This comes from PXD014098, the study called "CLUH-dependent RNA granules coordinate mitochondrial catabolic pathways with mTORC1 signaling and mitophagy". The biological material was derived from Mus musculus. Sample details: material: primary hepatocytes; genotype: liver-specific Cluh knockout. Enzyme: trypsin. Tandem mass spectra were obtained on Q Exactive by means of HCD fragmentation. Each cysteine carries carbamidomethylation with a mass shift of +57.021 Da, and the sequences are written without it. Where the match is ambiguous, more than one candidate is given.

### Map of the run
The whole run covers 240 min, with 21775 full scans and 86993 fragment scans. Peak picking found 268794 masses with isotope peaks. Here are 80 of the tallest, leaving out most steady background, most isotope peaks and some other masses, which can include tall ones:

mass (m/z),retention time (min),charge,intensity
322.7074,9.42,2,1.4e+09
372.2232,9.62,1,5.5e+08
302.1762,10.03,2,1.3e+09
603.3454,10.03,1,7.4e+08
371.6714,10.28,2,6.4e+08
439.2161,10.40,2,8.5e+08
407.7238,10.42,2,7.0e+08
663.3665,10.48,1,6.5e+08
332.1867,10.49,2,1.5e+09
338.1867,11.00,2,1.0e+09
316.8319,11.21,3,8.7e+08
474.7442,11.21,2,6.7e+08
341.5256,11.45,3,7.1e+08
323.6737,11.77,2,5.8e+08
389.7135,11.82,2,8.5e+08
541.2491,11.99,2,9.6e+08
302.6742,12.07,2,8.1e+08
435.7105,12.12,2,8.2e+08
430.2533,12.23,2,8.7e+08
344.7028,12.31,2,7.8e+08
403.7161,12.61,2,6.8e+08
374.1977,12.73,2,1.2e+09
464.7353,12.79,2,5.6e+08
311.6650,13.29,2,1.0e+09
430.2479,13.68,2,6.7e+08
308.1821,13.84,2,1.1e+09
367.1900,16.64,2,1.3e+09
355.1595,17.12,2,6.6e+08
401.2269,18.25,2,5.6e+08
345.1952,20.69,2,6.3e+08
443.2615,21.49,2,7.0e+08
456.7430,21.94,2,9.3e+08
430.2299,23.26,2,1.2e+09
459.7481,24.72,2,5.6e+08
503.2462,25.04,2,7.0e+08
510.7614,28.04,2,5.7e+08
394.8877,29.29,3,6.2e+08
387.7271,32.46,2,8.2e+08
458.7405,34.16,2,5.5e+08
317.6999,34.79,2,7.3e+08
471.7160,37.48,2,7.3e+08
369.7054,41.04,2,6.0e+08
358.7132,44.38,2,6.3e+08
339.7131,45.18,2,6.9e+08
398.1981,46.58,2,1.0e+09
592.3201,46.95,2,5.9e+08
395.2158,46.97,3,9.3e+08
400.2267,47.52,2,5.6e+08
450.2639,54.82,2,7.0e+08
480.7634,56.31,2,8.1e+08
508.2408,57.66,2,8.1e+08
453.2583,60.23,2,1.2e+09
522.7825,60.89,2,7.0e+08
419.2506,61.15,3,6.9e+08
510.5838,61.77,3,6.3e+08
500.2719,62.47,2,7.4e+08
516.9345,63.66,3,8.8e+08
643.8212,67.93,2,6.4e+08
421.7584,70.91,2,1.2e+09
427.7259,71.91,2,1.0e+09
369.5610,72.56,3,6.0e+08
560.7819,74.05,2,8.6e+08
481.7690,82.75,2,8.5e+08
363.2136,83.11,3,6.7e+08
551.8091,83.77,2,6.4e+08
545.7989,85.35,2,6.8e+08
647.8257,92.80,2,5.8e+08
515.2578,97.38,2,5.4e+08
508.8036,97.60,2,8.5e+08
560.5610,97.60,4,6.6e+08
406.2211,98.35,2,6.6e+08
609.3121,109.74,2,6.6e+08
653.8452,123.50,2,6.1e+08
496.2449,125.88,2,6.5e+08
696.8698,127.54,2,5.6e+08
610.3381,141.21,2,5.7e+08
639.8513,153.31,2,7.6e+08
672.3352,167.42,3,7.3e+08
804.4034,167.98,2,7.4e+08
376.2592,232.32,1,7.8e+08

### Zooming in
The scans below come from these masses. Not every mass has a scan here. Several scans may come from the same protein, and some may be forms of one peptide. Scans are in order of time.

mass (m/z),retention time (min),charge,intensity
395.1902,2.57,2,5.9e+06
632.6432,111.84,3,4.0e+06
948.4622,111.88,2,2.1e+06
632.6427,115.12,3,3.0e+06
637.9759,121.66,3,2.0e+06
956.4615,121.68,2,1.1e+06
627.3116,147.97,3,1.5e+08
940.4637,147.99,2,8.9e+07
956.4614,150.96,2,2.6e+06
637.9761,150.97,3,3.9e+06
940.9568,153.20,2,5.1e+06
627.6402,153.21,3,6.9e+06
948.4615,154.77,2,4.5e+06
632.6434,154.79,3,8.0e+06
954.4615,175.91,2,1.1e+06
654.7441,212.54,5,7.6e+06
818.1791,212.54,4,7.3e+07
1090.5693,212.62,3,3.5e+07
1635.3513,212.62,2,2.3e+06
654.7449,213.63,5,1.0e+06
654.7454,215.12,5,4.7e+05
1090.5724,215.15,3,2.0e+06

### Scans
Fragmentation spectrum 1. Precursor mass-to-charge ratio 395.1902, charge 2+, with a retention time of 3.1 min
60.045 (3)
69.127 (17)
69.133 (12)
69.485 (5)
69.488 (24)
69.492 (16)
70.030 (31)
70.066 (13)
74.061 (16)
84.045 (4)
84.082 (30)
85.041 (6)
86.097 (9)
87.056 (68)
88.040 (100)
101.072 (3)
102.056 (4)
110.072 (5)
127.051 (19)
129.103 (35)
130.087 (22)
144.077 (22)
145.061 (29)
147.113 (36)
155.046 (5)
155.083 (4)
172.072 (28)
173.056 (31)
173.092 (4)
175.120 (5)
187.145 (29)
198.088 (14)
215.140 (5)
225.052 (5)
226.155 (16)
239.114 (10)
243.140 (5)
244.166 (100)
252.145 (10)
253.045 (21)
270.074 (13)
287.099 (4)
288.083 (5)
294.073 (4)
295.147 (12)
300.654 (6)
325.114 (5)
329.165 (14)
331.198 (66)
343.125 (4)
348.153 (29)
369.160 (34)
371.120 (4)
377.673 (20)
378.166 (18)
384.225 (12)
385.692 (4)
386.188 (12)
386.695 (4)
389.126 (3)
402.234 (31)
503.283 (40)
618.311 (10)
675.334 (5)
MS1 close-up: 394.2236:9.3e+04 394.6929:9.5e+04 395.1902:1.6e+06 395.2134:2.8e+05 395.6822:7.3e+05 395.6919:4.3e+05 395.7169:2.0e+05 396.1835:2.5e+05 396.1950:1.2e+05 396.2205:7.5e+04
Identified fragments: 147.113 = y1+ +K, 244.166 = y2+ +P, 331.198 = y3+ +S, 402.234 = y4+ +A, 503.283 = y5+ +T, 252.145 = y5++, 618.311 = y6+ +D, 675.334 = y7+ +G, 172.072 = b2+ +NG, 287.099 = b3+ +D, 129.103 = y1-H2O+, 130.087 = y1-NH3+, 226.155 = y2-H2O+, 384.225 = y4-H2O+, 243.140 = y5-H2O++, 300.654 = y6-H2O++, 329.165 = y7-H2O++, 155.046 = b2-NH3+, 270.074 = b3-NH3+, 371.120 = b4-NH3+, 87.056 = a1+, 144.077 = a2+, 386.188 = prec-H2O++, 145.061 = int(GD-CO), 155.083 = int(TA-H2O), 173.056 = int(GD), 173.092 = int(TA), 60.045 = Imm-S, 70.066 = Imm-P, 74.061 = Imm-T, 84.082 = Imm-K-NH3, 88.040 = Imm-D
First choice: NGDTASPK
ID confidence: secure, 99%
Other contenders: n/a

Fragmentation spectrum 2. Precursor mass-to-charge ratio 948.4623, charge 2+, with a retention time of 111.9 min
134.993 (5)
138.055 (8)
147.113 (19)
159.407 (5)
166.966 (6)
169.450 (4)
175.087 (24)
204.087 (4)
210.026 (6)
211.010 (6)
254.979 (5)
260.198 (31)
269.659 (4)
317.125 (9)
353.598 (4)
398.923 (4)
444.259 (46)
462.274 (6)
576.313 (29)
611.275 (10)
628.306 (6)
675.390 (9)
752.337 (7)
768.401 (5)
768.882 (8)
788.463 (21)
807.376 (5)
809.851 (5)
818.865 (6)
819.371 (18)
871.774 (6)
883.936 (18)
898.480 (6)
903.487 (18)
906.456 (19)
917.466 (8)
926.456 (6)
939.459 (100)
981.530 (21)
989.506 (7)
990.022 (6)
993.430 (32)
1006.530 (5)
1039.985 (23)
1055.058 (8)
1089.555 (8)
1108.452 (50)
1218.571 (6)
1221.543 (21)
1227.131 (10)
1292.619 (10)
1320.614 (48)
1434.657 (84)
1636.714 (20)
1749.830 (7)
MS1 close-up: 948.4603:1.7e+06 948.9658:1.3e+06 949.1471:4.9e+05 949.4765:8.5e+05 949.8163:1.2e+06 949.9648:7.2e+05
Identified fragments: 147.113 = y1+ +K, 260.198 = y2+ +L, 462.274 = y3+ +W(ox), 576.313 = y4+ +N, 675.390 = y5+ +V, 788.463 = y6+ +I, 903.487 = y7+ +D, 1089.555 = y9+ +AD, 883.936 = y15++, 807.376 = b7+, 993.430 = b9+ +AD, 1108.452 = b10+ +D, 1221.543 = b11+ +I, 611.275 = b11++, 1320.614 = b12+ +V, 1434.657 = b13+ +N, 1636.714 = b14+ +W(ox), 818.865 = b14++, 1749.830 = b15+ +L, 444.259 = y3-H2O+, 809.851 = b14-H2O++, 1292.619 = a12+, 939.459 = prec-H2O++, 317.125 = int(NW(ox))
First choice: EYTAGREADDIVNW(ox)LK
ID confidence: probable, 90%
Other contenders: n/a

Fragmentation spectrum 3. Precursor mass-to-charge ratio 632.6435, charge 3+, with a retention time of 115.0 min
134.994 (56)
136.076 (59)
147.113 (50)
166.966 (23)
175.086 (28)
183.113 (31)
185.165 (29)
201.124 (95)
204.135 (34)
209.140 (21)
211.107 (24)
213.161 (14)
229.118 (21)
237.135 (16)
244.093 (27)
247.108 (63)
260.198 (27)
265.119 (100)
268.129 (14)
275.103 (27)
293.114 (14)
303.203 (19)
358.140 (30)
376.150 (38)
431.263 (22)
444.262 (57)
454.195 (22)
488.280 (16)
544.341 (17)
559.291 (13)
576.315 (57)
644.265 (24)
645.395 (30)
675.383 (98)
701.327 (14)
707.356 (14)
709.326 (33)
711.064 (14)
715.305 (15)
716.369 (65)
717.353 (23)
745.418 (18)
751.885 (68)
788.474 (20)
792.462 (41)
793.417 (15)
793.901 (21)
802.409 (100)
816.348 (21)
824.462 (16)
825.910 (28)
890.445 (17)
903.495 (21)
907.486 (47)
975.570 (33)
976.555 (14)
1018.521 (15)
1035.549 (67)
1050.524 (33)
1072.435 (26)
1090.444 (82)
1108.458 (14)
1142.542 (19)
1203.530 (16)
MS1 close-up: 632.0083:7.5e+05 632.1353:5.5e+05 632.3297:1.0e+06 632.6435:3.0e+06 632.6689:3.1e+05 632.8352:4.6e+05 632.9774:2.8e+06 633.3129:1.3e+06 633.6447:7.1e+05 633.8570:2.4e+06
Same neutral mass as scan 2, at another charge, but 3 min later. Recurring here: scan 2's b10+, y1+, y2+, y4+, y5+, y6+ and y7+.
Identified fragments: 147.113 = y1+ +K, 260.198 = y2+ +L, 576.315 = y4+ +NW(ox), 675.383 = y5+ +V, 788.474 = y6+ +I, 903.495 = y7+ +D, 1018.521 = y8+ +D, 716.369 = y12++, 751.885 = y13++ +A, 802.409 = y14++ +T, 293.114 = b2+ +EY, 1108.458 = b10+, 444.262 = y3-H2O+, 559.291 = y4-NH3+, 707.356 = y12-H2O++, 793.901 = y14-NH3++, 275.103 = b2-H2O+, 376.150 = b3-H2O+, 1090.444 = b10-H2O+, 1203.530 = b11-H2O+, 265.119 = a2+, 185.165 = int(IV-CO), 201.124 = int(DI-CO), 213.161 = int(IV), 229.118 = int(DI), 136.076 = Imm-Y
First choice: EYTAGREADDIVNW(ox)LK
ID confidence: favoured, 75%
Other contenders: n/a

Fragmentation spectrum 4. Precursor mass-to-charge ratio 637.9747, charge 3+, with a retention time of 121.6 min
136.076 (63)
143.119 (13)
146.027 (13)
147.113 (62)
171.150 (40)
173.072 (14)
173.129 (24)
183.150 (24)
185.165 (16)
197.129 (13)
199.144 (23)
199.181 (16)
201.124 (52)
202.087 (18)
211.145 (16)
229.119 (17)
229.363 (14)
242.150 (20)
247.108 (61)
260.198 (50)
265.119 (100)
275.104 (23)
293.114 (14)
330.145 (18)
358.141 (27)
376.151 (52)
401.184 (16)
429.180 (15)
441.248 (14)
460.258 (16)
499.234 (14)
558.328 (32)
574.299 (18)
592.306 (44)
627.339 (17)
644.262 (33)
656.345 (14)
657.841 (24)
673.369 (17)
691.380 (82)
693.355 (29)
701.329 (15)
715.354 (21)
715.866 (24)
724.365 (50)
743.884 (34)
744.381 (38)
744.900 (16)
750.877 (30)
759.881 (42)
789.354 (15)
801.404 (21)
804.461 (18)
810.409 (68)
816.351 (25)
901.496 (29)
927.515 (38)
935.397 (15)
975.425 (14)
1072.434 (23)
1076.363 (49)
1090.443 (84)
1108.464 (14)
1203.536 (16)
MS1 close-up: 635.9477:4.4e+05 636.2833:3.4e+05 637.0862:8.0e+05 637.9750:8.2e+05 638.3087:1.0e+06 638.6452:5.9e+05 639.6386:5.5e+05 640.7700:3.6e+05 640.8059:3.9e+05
Against scan 2, the neutral mass is about 15.99 Da heavier. The peaks in common include scan 2's b10+, y1+ and y2+. Moved by the same mass: that scan's y4+ to 592.306, y5+ to 691.380, y6+ to 804.461.
Identified fragments: 147.113 = y1+ +K, 260.198 = y2+ +L, 592.306 = y4+ +NW(diox), 691.380 = y5+ +V, 804.461 = y6+ +I, 724.365 = y12++, 759.881 = y13++ +A, 810.409 = y14++ +T, 293.114 = b2+ +EY, 1108.464 = b10+, 460.258 = y3-H2O+, 574.299 = y4-H2O+, 715.354 = y12-H2O++, 750.877 = y13-H2O++, 801.404 = y14-H2O++, 275.104 = b2-H2O+, 376.151 = b3-H2O+, 789.354 = b7-H2O+, 975.425 = b9-H2O+, 1090.443 = b10-H2O+, 1203.536 = b11-H2O+, 265.119 = a2+, 201.124 = int(DI-CO), 229.119 = int(DI), 136.076 = Imm-Y
First choice: EYTAGREADDIVNW(diox)LK
ID confidence: probable, 90%
Other contenders: n/a

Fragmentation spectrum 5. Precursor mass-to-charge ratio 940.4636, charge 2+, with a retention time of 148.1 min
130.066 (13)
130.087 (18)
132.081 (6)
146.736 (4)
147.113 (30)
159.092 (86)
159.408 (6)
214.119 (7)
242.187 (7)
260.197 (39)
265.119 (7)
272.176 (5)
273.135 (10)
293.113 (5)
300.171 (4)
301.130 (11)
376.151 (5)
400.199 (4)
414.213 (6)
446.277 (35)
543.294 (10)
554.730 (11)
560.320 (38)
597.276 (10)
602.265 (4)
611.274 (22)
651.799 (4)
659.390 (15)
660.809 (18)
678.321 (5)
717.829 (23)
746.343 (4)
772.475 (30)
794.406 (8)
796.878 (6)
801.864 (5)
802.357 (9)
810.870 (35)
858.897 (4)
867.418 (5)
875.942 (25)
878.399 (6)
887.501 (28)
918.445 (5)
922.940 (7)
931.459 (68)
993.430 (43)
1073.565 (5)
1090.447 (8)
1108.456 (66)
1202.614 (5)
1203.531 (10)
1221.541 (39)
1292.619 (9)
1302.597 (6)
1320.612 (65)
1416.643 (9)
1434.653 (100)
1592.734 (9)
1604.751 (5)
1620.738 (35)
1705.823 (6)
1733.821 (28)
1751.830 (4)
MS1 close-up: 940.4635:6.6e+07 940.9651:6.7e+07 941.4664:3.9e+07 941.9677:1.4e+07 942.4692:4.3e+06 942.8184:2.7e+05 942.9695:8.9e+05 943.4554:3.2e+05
Compared with scan 2, the neutral mass is about 16.00 Da lighter. Recurring here: scan 2's b9+, b10+, b11+, b11++, b12+, b13+, y1+ and y2+. Shifted by that mass, divided by the ion's charge: that scan's b14+ to 1620.738, b14++ to 810.870, b15+ to 1733.821, y3+ to 446.277, y4+ to 560.320.
Identified fragments: 147.113 = y1+ +K, 260.197 = y2+ +L, 446.277 = y3+ +W, 560.320 = y4+ +N, 659.390 = y5+ +V, 772.475 = y6+ +I, 887.501 = y7+ +D, 1073.565 = y9+ +AD, 1202.614 = y10+ +E, 794.406 = y14++, 875.942 = y15++ +Y, 293.113 = b2+ +EY, 678.321 = b6+, 878.399 = b8+ +EA, 993.430 = b9+ +D, 1108.456 = b10+ +D, 554.730 = b10++, 1221.541 = b11+ +I, 611.274 = b11++, 1320.612 = b12+ +V, 660.809 = b12++, 1434.653 = b13+ +N, 717.829 = b13++, 1620.738 = b14+ +W, 810.870 = b14++, 1733.821 = b15+ +L, 867.418 = b15++, 130.087 = y1-NH3+, 242.187 = y2-H2O+, 543.294 = y4-NH3+, 376.151 = b3-H2O+, 1090.447 = b10-H2O+, 1203.531 = b11-H2O+, 602.265 = b11-H2O++, 1302.597 = b12-H2O+, 651.799 = b12-H2O++, 1416.643 = b13-H2O+, 801.864 = b14-H2O++, 802.357 = b14-NH3++, 858.897 = b15-NH3++, 265.119 = a2+, 1292.619 = a12+, 1592.734 = a14+, 1705.823 = a15+, 931.459 = prec-H2O++, 214.119 = int(VN), 272.176 = int(WL-CO), 273.135 = int(NW-CO), 300.171 = int(WL), 301.130 = int(NW), 400.199 = int(VNW), 414.213 = int(NWL), 159.092 = Imm-W
First choice: EYTAGREADDIVNWLK
ID confidence: secure, 99%
Other contenders: n/a

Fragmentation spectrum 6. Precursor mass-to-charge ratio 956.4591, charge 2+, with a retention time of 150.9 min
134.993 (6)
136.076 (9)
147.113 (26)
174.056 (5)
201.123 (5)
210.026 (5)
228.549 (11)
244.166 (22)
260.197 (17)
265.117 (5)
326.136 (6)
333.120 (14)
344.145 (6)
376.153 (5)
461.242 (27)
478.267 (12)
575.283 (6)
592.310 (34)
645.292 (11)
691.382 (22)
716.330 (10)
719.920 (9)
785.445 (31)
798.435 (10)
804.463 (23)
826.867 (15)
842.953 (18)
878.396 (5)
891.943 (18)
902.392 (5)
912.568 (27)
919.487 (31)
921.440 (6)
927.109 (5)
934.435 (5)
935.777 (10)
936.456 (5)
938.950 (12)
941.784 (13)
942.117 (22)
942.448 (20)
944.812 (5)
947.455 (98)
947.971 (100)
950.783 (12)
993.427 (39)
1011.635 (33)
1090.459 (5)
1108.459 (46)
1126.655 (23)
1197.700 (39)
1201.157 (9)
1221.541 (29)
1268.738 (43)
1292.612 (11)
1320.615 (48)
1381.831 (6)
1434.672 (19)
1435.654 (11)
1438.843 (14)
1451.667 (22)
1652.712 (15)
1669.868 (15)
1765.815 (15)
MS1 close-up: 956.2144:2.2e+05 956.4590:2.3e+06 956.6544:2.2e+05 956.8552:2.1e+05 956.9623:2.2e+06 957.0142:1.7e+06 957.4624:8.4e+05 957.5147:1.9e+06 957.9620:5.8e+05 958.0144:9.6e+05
Same neutral mass as scan 4, at another charge, but 29 min later. Shared peaks include that scan's b10+, y1+, y2+, y4+, y5+ and y6+.
Identified fragments: 147.113 = y1+ +K, 260.197 = y2+ +L, 478.267 = y3+ +W(diox), 592.310 = y4+ +N, 691.382 = y5+ +V, 804.463 = y6+ +I, 919.487 = y7+ +D, 891.943 = y15++, 878.396 = b8+, 993.427 = b9+ +D, 1108.459 = b10+ +D, 1221.541 = b11+ +I, 1320.615 = b12+ +V, 1434.672 = b13+ +N, 1652.712 = b14+ +W(diox), 826.867 = b14++, 1765.815 = b15+ +L, 461.242 = y3-NH3+, 575.283 = y4-NH3+, 376.153 = b3-H2O+, 1090.459 = b10-H2O+, 265.117 = a2+, 1292.612 = a12+, 947.455 = prec-H2O++, 333.120 = int(NW(diox)), 344.145 = int(DDI), 136.076 = Imm-Y
First choice: EYTAGREADDIVNW(diox)LK
ID confidence: probable, 90%
Other contenders: n/a

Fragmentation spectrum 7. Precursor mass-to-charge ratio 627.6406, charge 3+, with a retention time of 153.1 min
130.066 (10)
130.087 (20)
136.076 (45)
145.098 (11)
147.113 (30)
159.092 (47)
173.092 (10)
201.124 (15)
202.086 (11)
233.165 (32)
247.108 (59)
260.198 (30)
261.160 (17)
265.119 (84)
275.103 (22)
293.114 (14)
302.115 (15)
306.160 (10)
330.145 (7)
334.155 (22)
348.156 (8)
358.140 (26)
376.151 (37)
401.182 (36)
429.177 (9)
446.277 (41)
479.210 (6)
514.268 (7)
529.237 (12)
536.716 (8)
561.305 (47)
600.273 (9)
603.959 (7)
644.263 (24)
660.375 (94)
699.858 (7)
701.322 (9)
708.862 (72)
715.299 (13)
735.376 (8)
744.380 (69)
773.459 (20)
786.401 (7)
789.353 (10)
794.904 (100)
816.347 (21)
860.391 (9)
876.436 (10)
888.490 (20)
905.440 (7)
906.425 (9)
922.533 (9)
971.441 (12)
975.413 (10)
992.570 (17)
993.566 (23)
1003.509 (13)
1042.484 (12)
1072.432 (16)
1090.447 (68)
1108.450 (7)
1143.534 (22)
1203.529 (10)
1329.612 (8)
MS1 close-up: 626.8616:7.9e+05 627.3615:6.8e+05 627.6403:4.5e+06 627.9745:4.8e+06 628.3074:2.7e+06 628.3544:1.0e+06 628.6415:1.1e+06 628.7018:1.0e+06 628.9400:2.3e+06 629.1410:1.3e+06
Relative to scan 5, the neutral mass is about 0.99 Da heavier. Recurring here: that scan's b2+, b10+, y1+, y2+ and y3+. Shifted by that mass, divided by the ion's charge: scan 5's y4+ to 561.305, y5+ to 660.375, y6+ to 773.459, y7+ to 888.490, y14++ to 794.904.
Identified fragments: 147.113 = y1+ +K, 260.198 = y2+ +L, 446.277 = y3+ +W, 561.305 = y4+ +N(deam), 660.375 = y5+ +V, 773.459 = y6+ +I, 888.490 = y7+ +D, 1003.509 = y8+ +D, 708.862 = y12++, 744.380 = y13++ +A, 794.904 = y14++ +T, 876.436 = y15++ +Y, 293.114 = b2+ +EY, 1108.450 = b10+, 130.087 = y1-NH3+, 699.858 = y12-H2O++, 735.376 = y13-H2O++, 275.103 = b2-H2O+, 376.151 = b3-H2O+, 789.353 = b7-H2O+, 860.391 = b8-H2O+, 975.413 = b9-H2O+, 1090.447 = b10-H2O+, 1203.529 = b11-H2O+, 265.119 = a2+, 145.098 = int(TA-CO), 173.092 = int(TA), 302.115 = int(N(deam)W), 401.182 = int(VN(deam)W), 514.268 = int(IVN(deam)W), 136.076 = Imm-Y, 159.092 = Imm-W
First choice: EYTAGREADDIVN(deam)WLK
ID confidence: secure, 99%
Other contenders: n/a

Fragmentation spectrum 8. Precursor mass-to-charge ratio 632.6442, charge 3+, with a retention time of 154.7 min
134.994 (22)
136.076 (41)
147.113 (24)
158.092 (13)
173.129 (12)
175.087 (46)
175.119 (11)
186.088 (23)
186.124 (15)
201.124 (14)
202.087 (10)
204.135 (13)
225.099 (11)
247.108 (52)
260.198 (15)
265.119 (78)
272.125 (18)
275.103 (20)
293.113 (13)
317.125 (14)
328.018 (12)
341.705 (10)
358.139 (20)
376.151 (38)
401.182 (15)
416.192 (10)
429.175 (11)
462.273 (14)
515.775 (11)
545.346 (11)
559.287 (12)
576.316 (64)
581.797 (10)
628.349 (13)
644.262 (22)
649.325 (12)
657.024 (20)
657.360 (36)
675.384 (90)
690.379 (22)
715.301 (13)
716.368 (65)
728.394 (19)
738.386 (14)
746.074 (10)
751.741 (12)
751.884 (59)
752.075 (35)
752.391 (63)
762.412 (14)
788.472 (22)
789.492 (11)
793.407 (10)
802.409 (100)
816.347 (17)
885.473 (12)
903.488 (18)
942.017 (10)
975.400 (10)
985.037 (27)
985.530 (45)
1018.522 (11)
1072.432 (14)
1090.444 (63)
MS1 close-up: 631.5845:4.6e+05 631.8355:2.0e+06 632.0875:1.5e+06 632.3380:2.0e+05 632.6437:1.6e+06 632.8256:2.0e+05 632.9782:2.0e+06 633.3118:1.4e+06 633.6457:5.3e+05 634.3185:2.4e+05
The same neutral mass as scan 2, at another charge, but 43 min later. Recurring here: that scan's y1+, y2+, y3+, y4+, y5+, y6+ and y7+.
Identified fragments: 147.113 = y1+ +K, 260.198 = y2+ +L, 462.273 = y3+ +W(ox), 576.316 = y4+ +N, 675.384 = y5+ +V, 788.472 = y6+ +I, 903.488 = y7+ +D, 1018.522 = y8+ +D, 716.368 = y12++, 751.884 = y13++ +A, 802.409 = y14++ +T, 293.113 = b2+ +EY, 559.287 = y4-NH3+, 793.407 = y14-H2O++, 275.103 = b2-H2O+, 376.151 = b3-H2O+, 1090.444 = b10-H2O+, 265.119 = a2+, 317.125 = int(NW(ox)), 416.192 = int(VNW(ox)), 136.076 = Imm-Y, 752.391 = y13++ M+1
First choice: EYTAGREADDIVNW(ox)LK
ID confidence: probable, 90%
Other contenders: n/a

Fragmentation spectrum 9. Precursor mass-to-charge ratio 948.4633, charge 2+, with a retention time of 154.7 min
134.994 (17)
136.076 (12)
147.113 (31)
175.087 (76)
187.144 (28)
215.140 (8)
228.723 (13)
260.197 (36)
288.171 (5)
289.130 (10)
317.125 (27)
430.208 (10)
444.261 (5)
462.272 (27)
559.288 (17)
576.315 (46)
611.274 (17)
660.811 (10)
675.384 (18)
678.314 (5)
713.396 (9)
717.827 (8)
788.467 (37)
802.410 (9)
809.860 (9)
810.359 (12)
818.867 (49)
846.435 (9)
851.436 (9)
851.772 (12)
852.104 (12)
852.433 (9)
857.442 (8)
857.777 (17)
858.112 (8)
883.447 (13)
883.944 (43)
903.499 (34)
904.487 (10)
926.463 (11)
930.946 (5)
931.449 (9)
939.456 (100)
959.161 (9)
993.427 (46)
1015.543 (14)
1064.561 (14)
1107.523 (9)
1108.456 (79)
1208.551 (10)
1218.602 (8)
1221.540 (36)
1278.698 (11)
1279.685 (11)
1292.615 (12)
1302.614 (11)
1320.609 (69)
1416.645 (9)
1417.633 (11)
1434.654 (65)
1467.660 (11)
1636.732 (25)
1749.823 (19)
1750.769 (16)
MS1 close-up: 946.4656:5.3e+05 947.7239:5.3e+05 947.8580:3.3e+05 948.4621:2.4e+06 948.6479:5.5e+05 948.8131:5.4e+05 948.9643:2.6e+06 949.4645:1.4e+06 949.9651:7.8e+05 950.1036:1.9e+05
The same neutral mass as scan 8, at another charge and at about the same time. The peaks in common include scan 8's y1+, y2+, y3+, y4+, y5+, y6+, y7+ and y14++.
Identified fragments: 147.113 = y1+ +K, 260.197 = y2+ +L, 462.272 = y3+ +W(ox), 576.315 = y4+ +N, 675.384 = y5+ +V, 788.467 = y6+ +I, 903.499 = y7+ +D, 1218.602 = y10+ +EAD, 802.410 = y14++, 883.944 = y15++ +Y, 993.427 = b9+, 1108.456 = b10+ +D, 1221.540 = b11+ +I, 611.274 = b11++, 1320.609 = b12+ +V, 660.811 = b12++, 1434.654 = b13+ +N, 717.827 = b13++, 1636.732 = b14+ +W(ox), 818.867 = b14++, 1749.823 = b15+ +L, 444.261 = y3-H2O+, 559.288 = y4-NH3+, 1416.645 = b13-H2O+, 1417.633 = b13-NH3+, 809.860 = b14-H2O++, 810.359 = b14-NH3++, 1292.615 = a12+, 939.456 = prec-H2O++, 289.130 = int(NW(ox)-CO), 317.125 = int(NW(ox)), 430.208 = int(NW(ox)L), 136.076 = Imm-Y
First choice: EYTAGREADDIVNW(ox)LK
ID confidence: probable, 90%
Other contenders: n/a

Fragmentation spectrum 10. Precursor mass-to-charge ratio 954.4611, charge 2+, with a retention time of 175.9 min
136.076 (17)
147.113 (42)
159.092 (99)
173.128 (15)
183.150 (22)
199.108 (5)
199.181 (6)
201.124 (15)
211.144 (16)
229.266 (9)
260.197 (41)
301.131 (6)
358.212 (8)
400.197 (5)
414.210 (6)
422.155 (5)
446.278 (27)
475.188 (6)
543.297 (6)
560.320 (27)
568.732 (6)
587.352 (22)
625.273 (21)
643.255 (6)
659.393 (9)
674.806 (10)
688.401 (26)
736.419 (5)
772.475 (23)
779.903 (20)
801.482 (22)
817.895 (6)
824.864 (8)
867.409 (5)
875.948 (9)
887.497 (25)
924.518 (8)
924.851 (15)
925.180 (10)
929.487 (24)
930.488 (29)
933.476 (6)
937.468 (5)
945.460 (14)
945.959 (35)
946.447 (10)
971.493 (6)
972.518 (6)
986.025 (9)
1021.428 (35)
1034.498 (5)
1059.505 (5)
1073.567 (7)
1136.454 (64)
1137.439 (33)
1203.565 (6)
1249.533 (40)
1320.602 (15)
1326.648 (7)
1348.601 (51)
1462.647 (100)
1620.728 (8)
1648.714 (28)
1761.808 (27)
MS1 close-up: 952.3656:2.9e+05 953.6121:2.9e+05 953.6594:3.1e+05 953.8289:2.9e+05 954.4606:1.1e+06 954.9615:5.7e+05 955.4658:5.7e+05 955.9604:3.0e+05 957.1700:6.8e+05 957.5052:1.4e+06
Against scan 5, this peptide measures about 27.99 Da heavier. Recurring here: that scan's y2+, y3+, y4+, y5+, y6+, y7+, y9+ and y15++. Shifted by that mass, divided by the ion's charge: that scan's b9+ to 1021.428, b10+ to 1136.454, b10++ to 568.732, b11+ to 1249.533, b11++ to 625.273.
Identified fragments: 147.113 = y1+ +K, 260.197 = y2+ +L, 446.278 = y3+ +W, 560.320 = y4+ +N, 659.393 = y5+ +V, 772.475 = y6+ +I, 887.497 = y7+ +D, 1073.567 = y9+ +AD, 875.948 = y15++, 422.155 = b3+ +(fo)-EYT, 1021.428 = b9+, 1136.454 = b10+ +D, 568.732 = b10++, 1249.533 = b11+ +I, 625.273 = b11++, 1348.601 = b12+ +V, 674.806 = b12++, 1462.647 = b13+ +N, 1648.714 = b14+ +W, 824.864 = b14++, 1761.808 = b15+ +L, 543.297 = y4-NH3+, 475.188 = b4-H2O+, 1320.602 = a12+, 1620.728 = a14+, 945.460 = prec-H2O++, 945.959 = prec-NH3++, 301.131 = int(NW), 400.197 = int(VNW), 414.210 = int(AGRE), 136.076 = Imm-Y, 159.092 = Imm-W
First choice: (fo)-EYTAGREADDIVNWLK
ID confidence: favoured, 80%
Other contenders: EYT(fo)AGREADDIVNWLK (outside chance, 5%)

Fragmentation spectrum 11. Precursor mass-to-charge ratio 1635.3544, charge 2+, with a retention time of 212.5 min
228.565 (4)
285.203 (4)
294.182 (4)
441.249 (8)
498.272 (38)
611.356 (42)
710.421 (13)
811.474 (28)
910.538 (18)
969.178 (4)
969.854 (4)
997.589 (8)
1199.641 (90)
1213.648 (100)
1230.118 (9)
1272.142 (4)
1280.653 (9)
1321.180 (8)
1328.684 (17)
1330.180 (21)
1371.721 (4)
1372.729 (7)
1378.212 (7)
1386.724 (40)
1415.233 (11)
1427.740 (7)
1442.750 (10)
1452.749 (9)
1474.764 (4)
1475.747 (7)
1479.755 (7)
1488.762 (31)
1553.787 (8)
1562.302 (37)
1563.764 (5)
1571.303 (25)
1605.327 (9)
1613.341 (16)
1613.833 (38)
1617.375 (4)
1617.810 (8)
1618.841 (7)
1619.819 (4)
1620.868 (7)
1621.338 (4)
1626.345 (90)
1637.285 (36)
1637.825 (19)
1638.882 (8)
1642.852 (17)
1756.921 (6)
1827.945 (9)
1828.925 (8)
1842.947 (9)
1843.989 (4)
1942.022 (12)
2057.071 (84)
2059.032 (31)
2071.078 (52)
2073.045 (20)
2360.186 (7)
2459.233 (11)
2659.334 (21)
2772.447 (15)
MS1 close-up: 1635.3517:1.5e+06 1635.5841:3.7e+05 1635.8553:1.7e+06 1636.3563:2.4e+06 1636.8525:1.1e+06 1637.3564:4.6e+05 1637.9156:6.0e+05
Identified fragments: 294.182 = y2+ +FK, 441.249 = y3+ +F, 498.272 = y4+ +G, 710.421 = y6+ +VI, 811.474 = y7+ +T, 910.538 = y8+ +V, 1213.648 = y11+ +SSE, 1328.684 = y12+ +D, 1427.740 = y13+ +V, 1756.921 = y16+ +ESL, 1827.945 = y17+ +A, 2071.078 = y20+ +TAA, 1571.303 = y31++, 285.203 = b2+ +KR, 611.356 = b6+, 997.589 = b10+, 1199.641 = b12+ +SD, 1371.721 = b14+ +TA, 1442.750 = b15+ +A, 1642.852 = b17+ +AE, 1842.947 = b19+ +SL, 1942.022 = b20+ +V, 2057.071 = b21+ +D, 2360.186 = b24+ +SSE, 2459.233 = b25+ +V, 1230.118 = b25++, 1280.653 = b26++ +T, 2659.334 = b27+ +V, 1330.180 = b27++, 2772.447 = b28+ +I, 1386.724 = b28++, 1415.233 = b29++ +G, 1488.762 = b30++ +F, 1562.302 = b31++ +F, 1272.142 = b26-NH3++, 1321.180 = b27-H2O++, 1378.212 = b28-NH3++, 1479.755 = b30-H2O++, 1553.787 = b31-NH3++, 1626.345 = prec-H2O++
First choice: KRTGPAATTLSDTAAAESLVDSSEVTVIGFFK
ID confidence: secure, 99%
Other contenders: n/a

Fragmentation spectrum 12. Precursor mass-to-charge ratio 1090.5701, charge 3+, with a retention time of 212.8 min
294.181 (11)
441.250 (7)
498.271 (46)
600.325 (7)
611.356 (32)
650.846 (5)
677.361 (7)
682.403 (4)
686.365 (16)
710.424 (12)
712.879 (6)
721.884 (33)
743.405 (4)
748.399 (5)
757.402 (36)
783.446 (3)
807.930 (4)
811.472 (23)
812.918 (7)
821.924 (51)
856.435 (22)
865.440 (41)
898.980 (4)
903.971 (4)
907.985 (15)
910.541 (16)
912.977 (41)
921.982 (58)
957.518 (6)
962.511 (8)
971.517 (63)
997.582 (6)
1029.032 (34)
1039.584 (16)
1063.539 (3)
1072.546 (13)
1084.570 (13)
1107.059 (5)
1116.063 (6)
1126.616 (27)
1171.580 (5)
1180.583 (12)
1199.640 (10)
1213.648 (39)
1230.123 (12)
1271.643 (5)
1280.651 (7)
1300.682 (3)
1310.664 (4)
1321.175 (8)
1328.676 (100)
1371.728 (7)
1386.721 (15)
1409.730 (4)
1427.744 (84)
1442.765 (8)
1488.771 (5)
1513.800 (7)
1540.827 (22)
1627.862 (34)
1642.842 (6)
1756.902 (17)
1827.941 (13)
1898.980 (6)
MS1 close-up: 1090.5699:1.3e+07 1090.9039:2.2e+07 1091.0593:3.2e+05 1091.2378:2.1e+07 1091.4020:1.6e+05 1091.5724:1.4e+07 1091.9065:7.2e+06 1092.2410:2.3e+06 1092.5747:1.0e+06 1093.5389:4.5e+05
Same neutral mass as scan 11, at another charge and at about the same time. Shared peaks include scan 11's y6+, y7+, y8+, y11+, y12+, y13+, y16+ and y17+.
Identified fragments: 294.181 = y2+ +FK, 441.250 = y3+ +F, 498.271 = y4+ +G, 710.424 = y6+ +VI, 811.472 = y7+ +T, 910.541 = y8+ +V, 1039.584 = y9+ +E, 1126.616 = y10+ +S, 1213.648 = y11+ +S, 1328.676 = y12+ +D, 1427.744 = y13+ +V, 1540.827 = y14+ +L, 1627.862 = y15+ +S, 1756.902 = y16+ +E, 1827.941 = y17+ +A, 1898.980 = y18+ +A, 682.403 = b7+, 783.446 = b8+ +T, 997.582 = b10+ +TL, 1199.640 = b12+ +SD, 600.325 = b12++, 1300.682 = b13+ +T, 650.846 = b13++, 1371.728 = b14+ +A, 686.365 = b14++, 1442.765 = b15+ +A, 721.884 = b15++, 1513.800 = b16+ +A, 757.402 = b16++, 1642.842 = b17+ +E, 821.924 = b17++, 865.440 = b18++ +S, 921.982 = b19++ +L, 971.517 = b20++ +V, 1029.032 = b21++ +D, 1072.546 = b22++ +S, 1116.063 = b23++ +S, 1180.583 = b24++ +E, 1230.123 = b25++ +V, 1280.651 = b26++ +T, 1386.721 = b28++ +VI, 1488.771 = b30++ +GF, 1310.664 = y12-H2O+, 1409.730 = y13-H2O+, 677.361 = b14-H2O++, 712.879 = b15-H2O++, 748.399 = b16-H2O++, 812.918 = b17-H2O++, 856.435 = b18-H2O++, 912.977 = b19-H2O++, 962.511 = b20-H2O++, 1063.539 = b22-H2O++, 1107.059 = b23-H2O++, 1171.580 = b24-H2O++, 1271.643 = b26-H2O++, 1321.175 = b27-H2O++, 1084.570 = prec-H2O+++
First choice: KRTGPAATTLSDTAAAESLVDSSEVTVIGFFK
ID confidence: secure, 99%
Other contenders: n/a

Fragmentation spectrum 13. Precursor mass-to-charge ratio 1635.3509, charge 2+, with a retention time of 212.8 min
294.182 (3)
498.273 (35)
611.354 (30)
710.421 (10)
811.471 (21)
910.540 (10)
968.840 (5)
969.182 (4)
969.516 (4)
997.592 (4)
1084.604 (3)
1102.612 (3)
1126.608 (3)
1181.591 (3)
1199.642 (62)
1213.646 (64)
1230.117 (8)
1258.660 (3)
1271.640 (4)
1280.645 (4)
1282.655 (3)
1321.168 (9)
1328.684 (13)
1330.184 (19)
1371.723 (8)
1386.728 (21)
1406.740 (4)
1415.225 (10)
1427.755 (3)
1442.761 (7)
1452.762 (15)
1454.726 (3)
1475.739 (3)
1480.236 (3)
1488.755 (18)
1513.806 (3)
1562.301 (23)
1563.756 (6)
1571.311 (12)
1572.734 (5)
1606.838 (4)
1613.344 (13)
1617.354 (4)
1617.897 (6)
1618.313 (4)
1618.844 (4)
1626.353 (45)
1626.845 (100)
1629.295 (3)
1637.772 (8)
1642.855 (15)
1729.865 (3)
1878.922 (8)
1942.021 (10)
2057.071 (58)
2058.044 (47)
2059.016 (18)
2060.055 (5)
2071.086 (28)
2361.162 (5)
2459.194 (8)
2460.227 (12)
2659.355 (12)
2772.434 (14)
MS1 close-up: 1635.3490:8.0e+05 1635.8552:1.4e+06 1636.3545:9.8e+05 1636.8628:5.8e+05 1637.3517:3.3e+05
The same neutral mass as scan 12, at another charge and at about the same time. Shared peaks include that scan's y4+, y6+, y7+, y8+, y10+, y11+, y12+ and y13+.
Identified fragments: 294.182 = y2+ +FK, 498.273 = y4+ +GF, 710.421 = y6+ +VI, 811.471 = y7+ +T, 910.540 = y8+ +V, 1126.608 = y10+ +SE, 1213.646 = y11+ +S, 1328.684 = y12+ +D, 1427.755 = y13+ +V, 2071.086 = y20+, 1571.311 = y31++, 611.354 = b6+, 997.592 = b10+, 1084.604 = b11+ +S, 1199.642 = b12+ +D, 1371.723 = b14+ +TA, 1442.761 = b15+ +A, 1513.806 = b16+ +A, 1642.855 = b17+ +E, 1729.865 = b18+ +S, 1942.021 = b20+ +LV, 2057.071 = b21+ +D, 2459.194 = b25+, 1230.117 = b25++, 1280.645 = b26++ +T, 2659.355 = b27+ +V, 1330.184 = b27++, 2772.434 = b28+ +I, 1386.728 = b28++, 1415.225 = b29++ +G, 1488.755 = b30++ +F, 1562.301 = b31++ +F, 1282.655 = b13-H2O+, 1271.640 = b26-H2O++, 1321.168 = b27-H2O++, 1406.740 = b29-NH3++, 1480.236 = b30-NH3++, 1626.353 = prec-H2O++, 1626.845 = prec-NH3++
First choice: KRTGPAATTLSDTAAAESLVDSSEVTVIGFFK
ID confidence: secure, 99%
Other contenders: n/a

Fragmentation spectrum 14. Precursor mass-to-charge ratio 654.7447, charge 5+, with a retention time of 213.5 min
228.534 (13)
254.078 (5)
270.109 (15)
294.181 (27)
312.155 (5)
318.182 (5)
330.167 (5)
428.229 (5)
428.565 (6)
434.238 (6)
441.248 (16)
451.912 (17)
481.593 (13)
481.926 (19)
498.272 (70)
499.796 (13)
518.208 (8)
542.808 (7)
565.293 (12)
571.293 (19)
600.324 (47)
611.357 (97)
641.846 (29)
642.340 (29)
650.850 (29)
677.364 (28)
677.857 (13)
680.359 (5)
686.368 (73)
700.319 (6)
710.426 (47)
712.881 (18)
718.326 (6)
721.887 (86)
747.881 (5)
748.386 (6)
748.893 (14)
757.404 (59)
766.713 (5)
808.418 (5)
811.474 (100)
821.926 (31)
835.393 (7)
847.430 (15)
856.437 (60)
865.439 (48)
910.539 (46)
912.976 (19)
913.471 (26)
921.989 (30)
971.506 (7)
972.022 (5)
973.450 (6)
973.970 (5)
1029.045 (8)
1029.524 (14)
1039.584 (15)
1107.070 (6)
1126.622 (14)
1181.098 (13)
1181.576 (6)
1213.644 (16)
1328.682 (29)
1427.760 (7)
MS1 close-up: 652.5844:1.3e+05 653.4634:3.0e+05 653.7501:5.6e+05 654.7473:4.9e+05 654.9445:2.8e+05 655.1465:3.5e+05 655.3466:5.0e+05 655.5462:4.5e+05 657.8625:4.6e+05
Same neutral mass as scan 13, in a different charge state. Shared peaks include that scan's y4+, y6+, y7+, y8+, y10+, y11+, y12+ and y13+.
Identified fragments: 294.181 = y2+ +FK, 441.248 = y3+ +F, 498.272 = y4+ +G, 710.426 = y6+ +VI, 811.474 = y7+ +T, 910.539 = y8+ +V, 1039.584 = y9+ +E, 1126.622 = y10+ +S, 1213.644 = y11+ +S, 1328.682 = y12+ +D, 1427.760 = y13+ +V, 611.357 = b6+, 542.808 = b11++, 600.324 = b12++ +D, 650.850 = b13++ +T, 434.238 = b13+++, 686.368 = b14++ +A, 721.887 = b15++ +A, 481.593 = b15+++, 757.404 = b16++ +A, 821.926 = b17++ +E, 865.439 = b18++ +S, 921.989 = b19++ +L, 971.506 = b20++ +V, 1029.045 = b21++ +D, 641.846 = b13-H2O++, 642.340 = b13-NH3++, 677.364 = b14-H2O++, 677.857 = b14-NH3++, 712.881 = b15-H2O++, 748.386 = b16-H2O++, 748.893 = b16-NH3++, 856.437 = b18-H2O++, 912.976 = b19-H2O++, 913.471 = b19-NH3++, 1107.070 = b23-H2O++, 312.155 = int(ESL-H2O), 318.182 = int(IGF), 330.167 = int(ESL), 481.926 = b15+++ M+1
First choice: KRTGPAATTLSDTAAAESLVDSSEVTVIGFFK
ID confidence: secure, 99%
Other contenders: n/a

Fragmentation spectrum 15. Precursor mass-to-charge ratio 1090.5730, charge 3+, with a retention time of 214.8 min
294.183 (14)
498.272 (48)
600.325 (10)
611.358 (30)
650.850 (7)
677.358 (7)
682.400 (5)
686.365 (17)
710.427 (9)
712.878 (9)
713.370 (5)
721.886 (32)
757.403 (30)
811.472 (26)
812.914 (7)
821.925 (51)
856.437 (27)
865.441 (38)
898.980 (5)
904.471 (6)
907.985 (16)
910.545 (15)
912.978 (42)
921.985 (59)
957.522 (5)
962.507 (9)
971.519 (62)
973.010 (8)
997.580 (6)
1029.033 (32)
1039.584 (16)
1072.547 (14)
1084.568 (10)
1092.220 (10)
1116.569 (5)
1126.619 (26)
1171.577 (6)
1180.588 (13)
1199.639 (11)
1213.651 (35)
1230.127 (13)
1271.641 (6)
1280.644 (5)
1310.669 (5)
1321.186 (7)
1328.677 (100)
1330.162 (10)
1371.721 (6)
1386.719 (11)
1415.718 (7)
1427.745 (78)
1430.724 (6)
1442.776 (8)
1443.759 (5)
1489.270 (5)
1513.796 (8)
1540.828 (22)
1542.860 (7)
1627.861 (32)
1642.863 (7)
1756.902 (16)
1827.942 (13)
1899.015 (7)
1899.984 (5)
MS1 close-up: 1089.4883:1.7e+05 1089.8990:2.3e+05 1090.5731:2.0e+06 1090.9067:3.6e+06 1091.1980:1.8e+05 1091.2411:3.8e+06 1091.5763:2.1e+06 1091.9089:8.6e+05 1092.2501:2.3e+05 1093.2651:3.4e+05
The same neutral mass as scan 11, in a different charge state, but 2 min later. Recurring here: scan 11's y6+, y7+, y8+, y11+, y12+, y13+, y16+ and y17+.
Identified fragments: 294.183 = y2+ +FK, 498.272 = y4+ +GF, 710.427 = y6+ +VI, 811.472 = y7+ +T, 910.545 = y8+ +V, 1039.584 = y9+ +E, 1126.619 = y10+ +S, 1213.651 = y11+ +S, 1328.677 = y12+ +D, 1427.745 = y13+ +V, 1540.828 = y14+ +L, 1627.861 = y15+ +S, 1756.902 = y16+ +E, 1827.942 = y17+ +A, 611.358 = b6+, 682.400 = b7+ +A, 997.580 = b10+ +TTL, 1199.639 = b12+ +SD, 600.325 = b12++, 650.850 = b13++ +T, 1371.721 = b14+ +A, 686.365 = b14++, 1442.776 = b15+ +A, 721.886 = b15++, 1513.796 = b16+ +A, 757.403 = b16++, 821.925 = b17++ +E, 865.441 = b18++ +S, 921.985 = b19++ +L, 971.519 = b20++ +V, 1029.033 = b21++ +D, 1072.547 = b22++ +S, 1180.588 = b24++ +SE, 1230.127 = b25++ +V, 1280.644 = b26++ +T, 1386.719 = b28++ +VI, 1310.669 = y12-H2O+, 677.358 = b14-H2O++, 712.878 = b15-H2O++, 713.370 = b15-NH3++, 812.914 = b17-H2O++, 856.437 = b18-H2O++, 912.978 = b19-H2O++, 962.507 = b20-H2O++, 1171.577 = b24-H2O++, 1271.641 = b26-H2O++, 1084.568 = prec-H2O+++
First choice: KRTGPAATTLSDTAAAESLVDSSEVTVIGFFK
ID confidence: secure, 99%
Other contenders: n/a

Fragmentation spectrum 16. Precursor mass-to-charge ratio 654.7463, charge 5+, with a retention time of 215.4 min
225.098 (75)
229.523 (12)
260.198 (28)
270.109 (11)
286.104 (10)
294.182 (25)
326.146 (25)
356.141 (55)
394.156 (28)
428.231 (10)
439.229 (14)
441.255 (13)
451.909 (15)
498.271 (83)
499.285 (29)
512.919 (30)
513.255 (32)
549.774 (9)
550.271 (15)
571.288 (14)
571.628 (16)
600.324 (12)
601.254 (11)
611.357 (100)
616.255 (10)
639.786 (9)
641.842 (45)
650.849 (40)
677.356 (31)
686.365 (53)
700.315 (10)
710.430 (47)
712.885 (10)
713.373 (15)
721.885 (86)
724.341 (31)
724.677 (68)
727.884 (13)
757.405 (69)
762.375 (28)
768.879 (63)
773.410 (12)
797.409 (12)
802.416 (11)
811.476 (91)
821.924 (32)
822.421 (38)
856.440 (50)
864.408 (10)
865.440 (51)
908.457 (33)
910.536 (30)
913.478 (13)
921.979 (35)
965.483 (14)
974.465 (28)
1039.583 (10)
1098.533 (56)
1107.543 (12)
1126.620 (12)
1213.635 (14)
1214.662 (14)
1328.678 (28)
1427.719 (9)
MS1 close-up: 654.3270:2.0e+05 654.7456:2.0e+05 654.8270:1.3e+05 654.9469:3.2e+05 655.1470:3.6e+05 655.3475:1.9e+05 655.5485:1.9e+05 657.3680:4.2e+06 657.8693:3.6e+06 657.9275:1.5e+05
The same neutral mass as scan 11, in a different charge state, but 3 min later. Recurring here: that scan's y3+, y4+, y6+, y7+, y8+, y11+, y12+ and y13+.
Identified fragments: 294.182 = y2+ +FK, 441.255 = y3+ +F, 498.271 = y4+ +G, 710.430 = y6+ +VI, 811.476 = y7+ +T, 910.536 = y8+ +V, 1039.583 = y9+ +E, 1126.620 = y10+ +S, 1213.635 = y11+ +S, 1328.678 = y12+ +D, 1427.719 = y13+ +V, 611.357 = b6+, 499.285 = b10++, 600.324 = b12++ +SD, 650.849 = b13++ +T, 686.365 = b14++ +A, 721.885 = b15++ +A, 757.405 = b16++ +A, 821.924 = b17++ +E, 865.440 = b18++ +S, 921.979 = b19++ +L, 641.842 = b13-H2O++, 677.356 = b14-H2O++, 712.885 = b15-H2O++, 713.373 = b15-NH3++, 856.440 = b18-H2O++, 913.478 = b19-NH3++, 1107.543 = b23-NH3++, 822.421 = b17++ M+1
First choice: KRTGPAATTLSDTAAAESLVDSSEVTVIGFFK
ID confidence: secure, 99%
Other contenders: n/a

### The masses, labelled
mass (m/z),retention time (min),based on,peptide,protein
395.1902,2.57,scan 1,NGDTASPK,P4hb
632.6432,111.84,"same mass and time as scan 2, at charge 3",EYTAGREADDIVNW(ox)LK,P4hb
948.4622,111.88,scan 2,EYTAGREADDIVNW(ox)LK,P4hb
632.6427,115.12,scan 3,EYTAGREADDIVNW(ox)LK (uncertain),"P4hb, if the peptide is right"
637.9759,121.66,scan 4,EYTAGREADDIVNW(diox)LK,P4hb
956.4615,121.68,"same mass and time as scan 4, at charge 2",EYTAGREADDIVNW(diox)LK,P4hb
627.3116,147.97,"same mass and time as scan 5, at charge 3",EYTAGREADDIVNWLK,P4hb
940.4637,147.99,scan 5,EYTAGREADDIVNWLK,P4hb
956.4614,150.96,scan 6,EYTAGREADDIVNW(diox)LK,P4hb
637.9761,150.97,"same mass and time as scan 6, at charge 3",EYTAGREADDIVNW(diox)LK,P4hb
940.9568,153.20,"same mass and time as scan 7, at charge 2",EYTAGREADDIVN(deam)WLK,P4hb
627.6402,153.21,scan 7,EYTAGREADDIVN(deam)WLK,P4hb
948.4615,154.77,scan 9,EYTAGREADDIVNW(ox)LK,P4hb
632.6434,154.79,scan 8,EYTAGREADDIVNW(ox)LK,P4hb
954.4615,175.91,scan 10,(fo)-EYTAGREADDIVNWLK (site uncertain),P4hb
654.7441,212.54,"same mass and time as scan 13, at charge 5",KRTGPAATTLSDTAAAESLVDSSEVTVIGFFK,P4hb
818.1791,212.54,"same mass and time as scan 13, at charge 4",KRTGPAATTLSDTAAAESLVDSSEVTVIGFFK,P4hb
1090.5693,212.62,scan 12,KRTGPAATTLSDTAAAESLVDSSEVTVIGFFK,P4hb
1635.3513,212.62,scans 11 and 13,KRTGPAATTLSDTAAAESLVDSSEVTVIGFFK,P4hb
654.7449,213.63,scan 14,KRTGPAATTLSDTAAAESLVDSSEVTVIGFFK,P4hb
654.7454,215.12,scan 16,KRTGPAATTLSDTAAAESLVDSSEVTVIGFFK,P4hb
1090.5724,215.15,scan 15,KRTGPAATTLSDTAAAESLVDSSEVTVIGFFK,P4hb

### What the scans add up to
- Scans 1, 2, 4, 5, 6, 7, 8, 9, 10, 11, 12, 13, 14, 15 and 16: 3 peptides of Protein disulfide-isomerase (P4hb, P09103). These scans cover residues 109-164 of its 509 residues. Scan 3 may belong here too.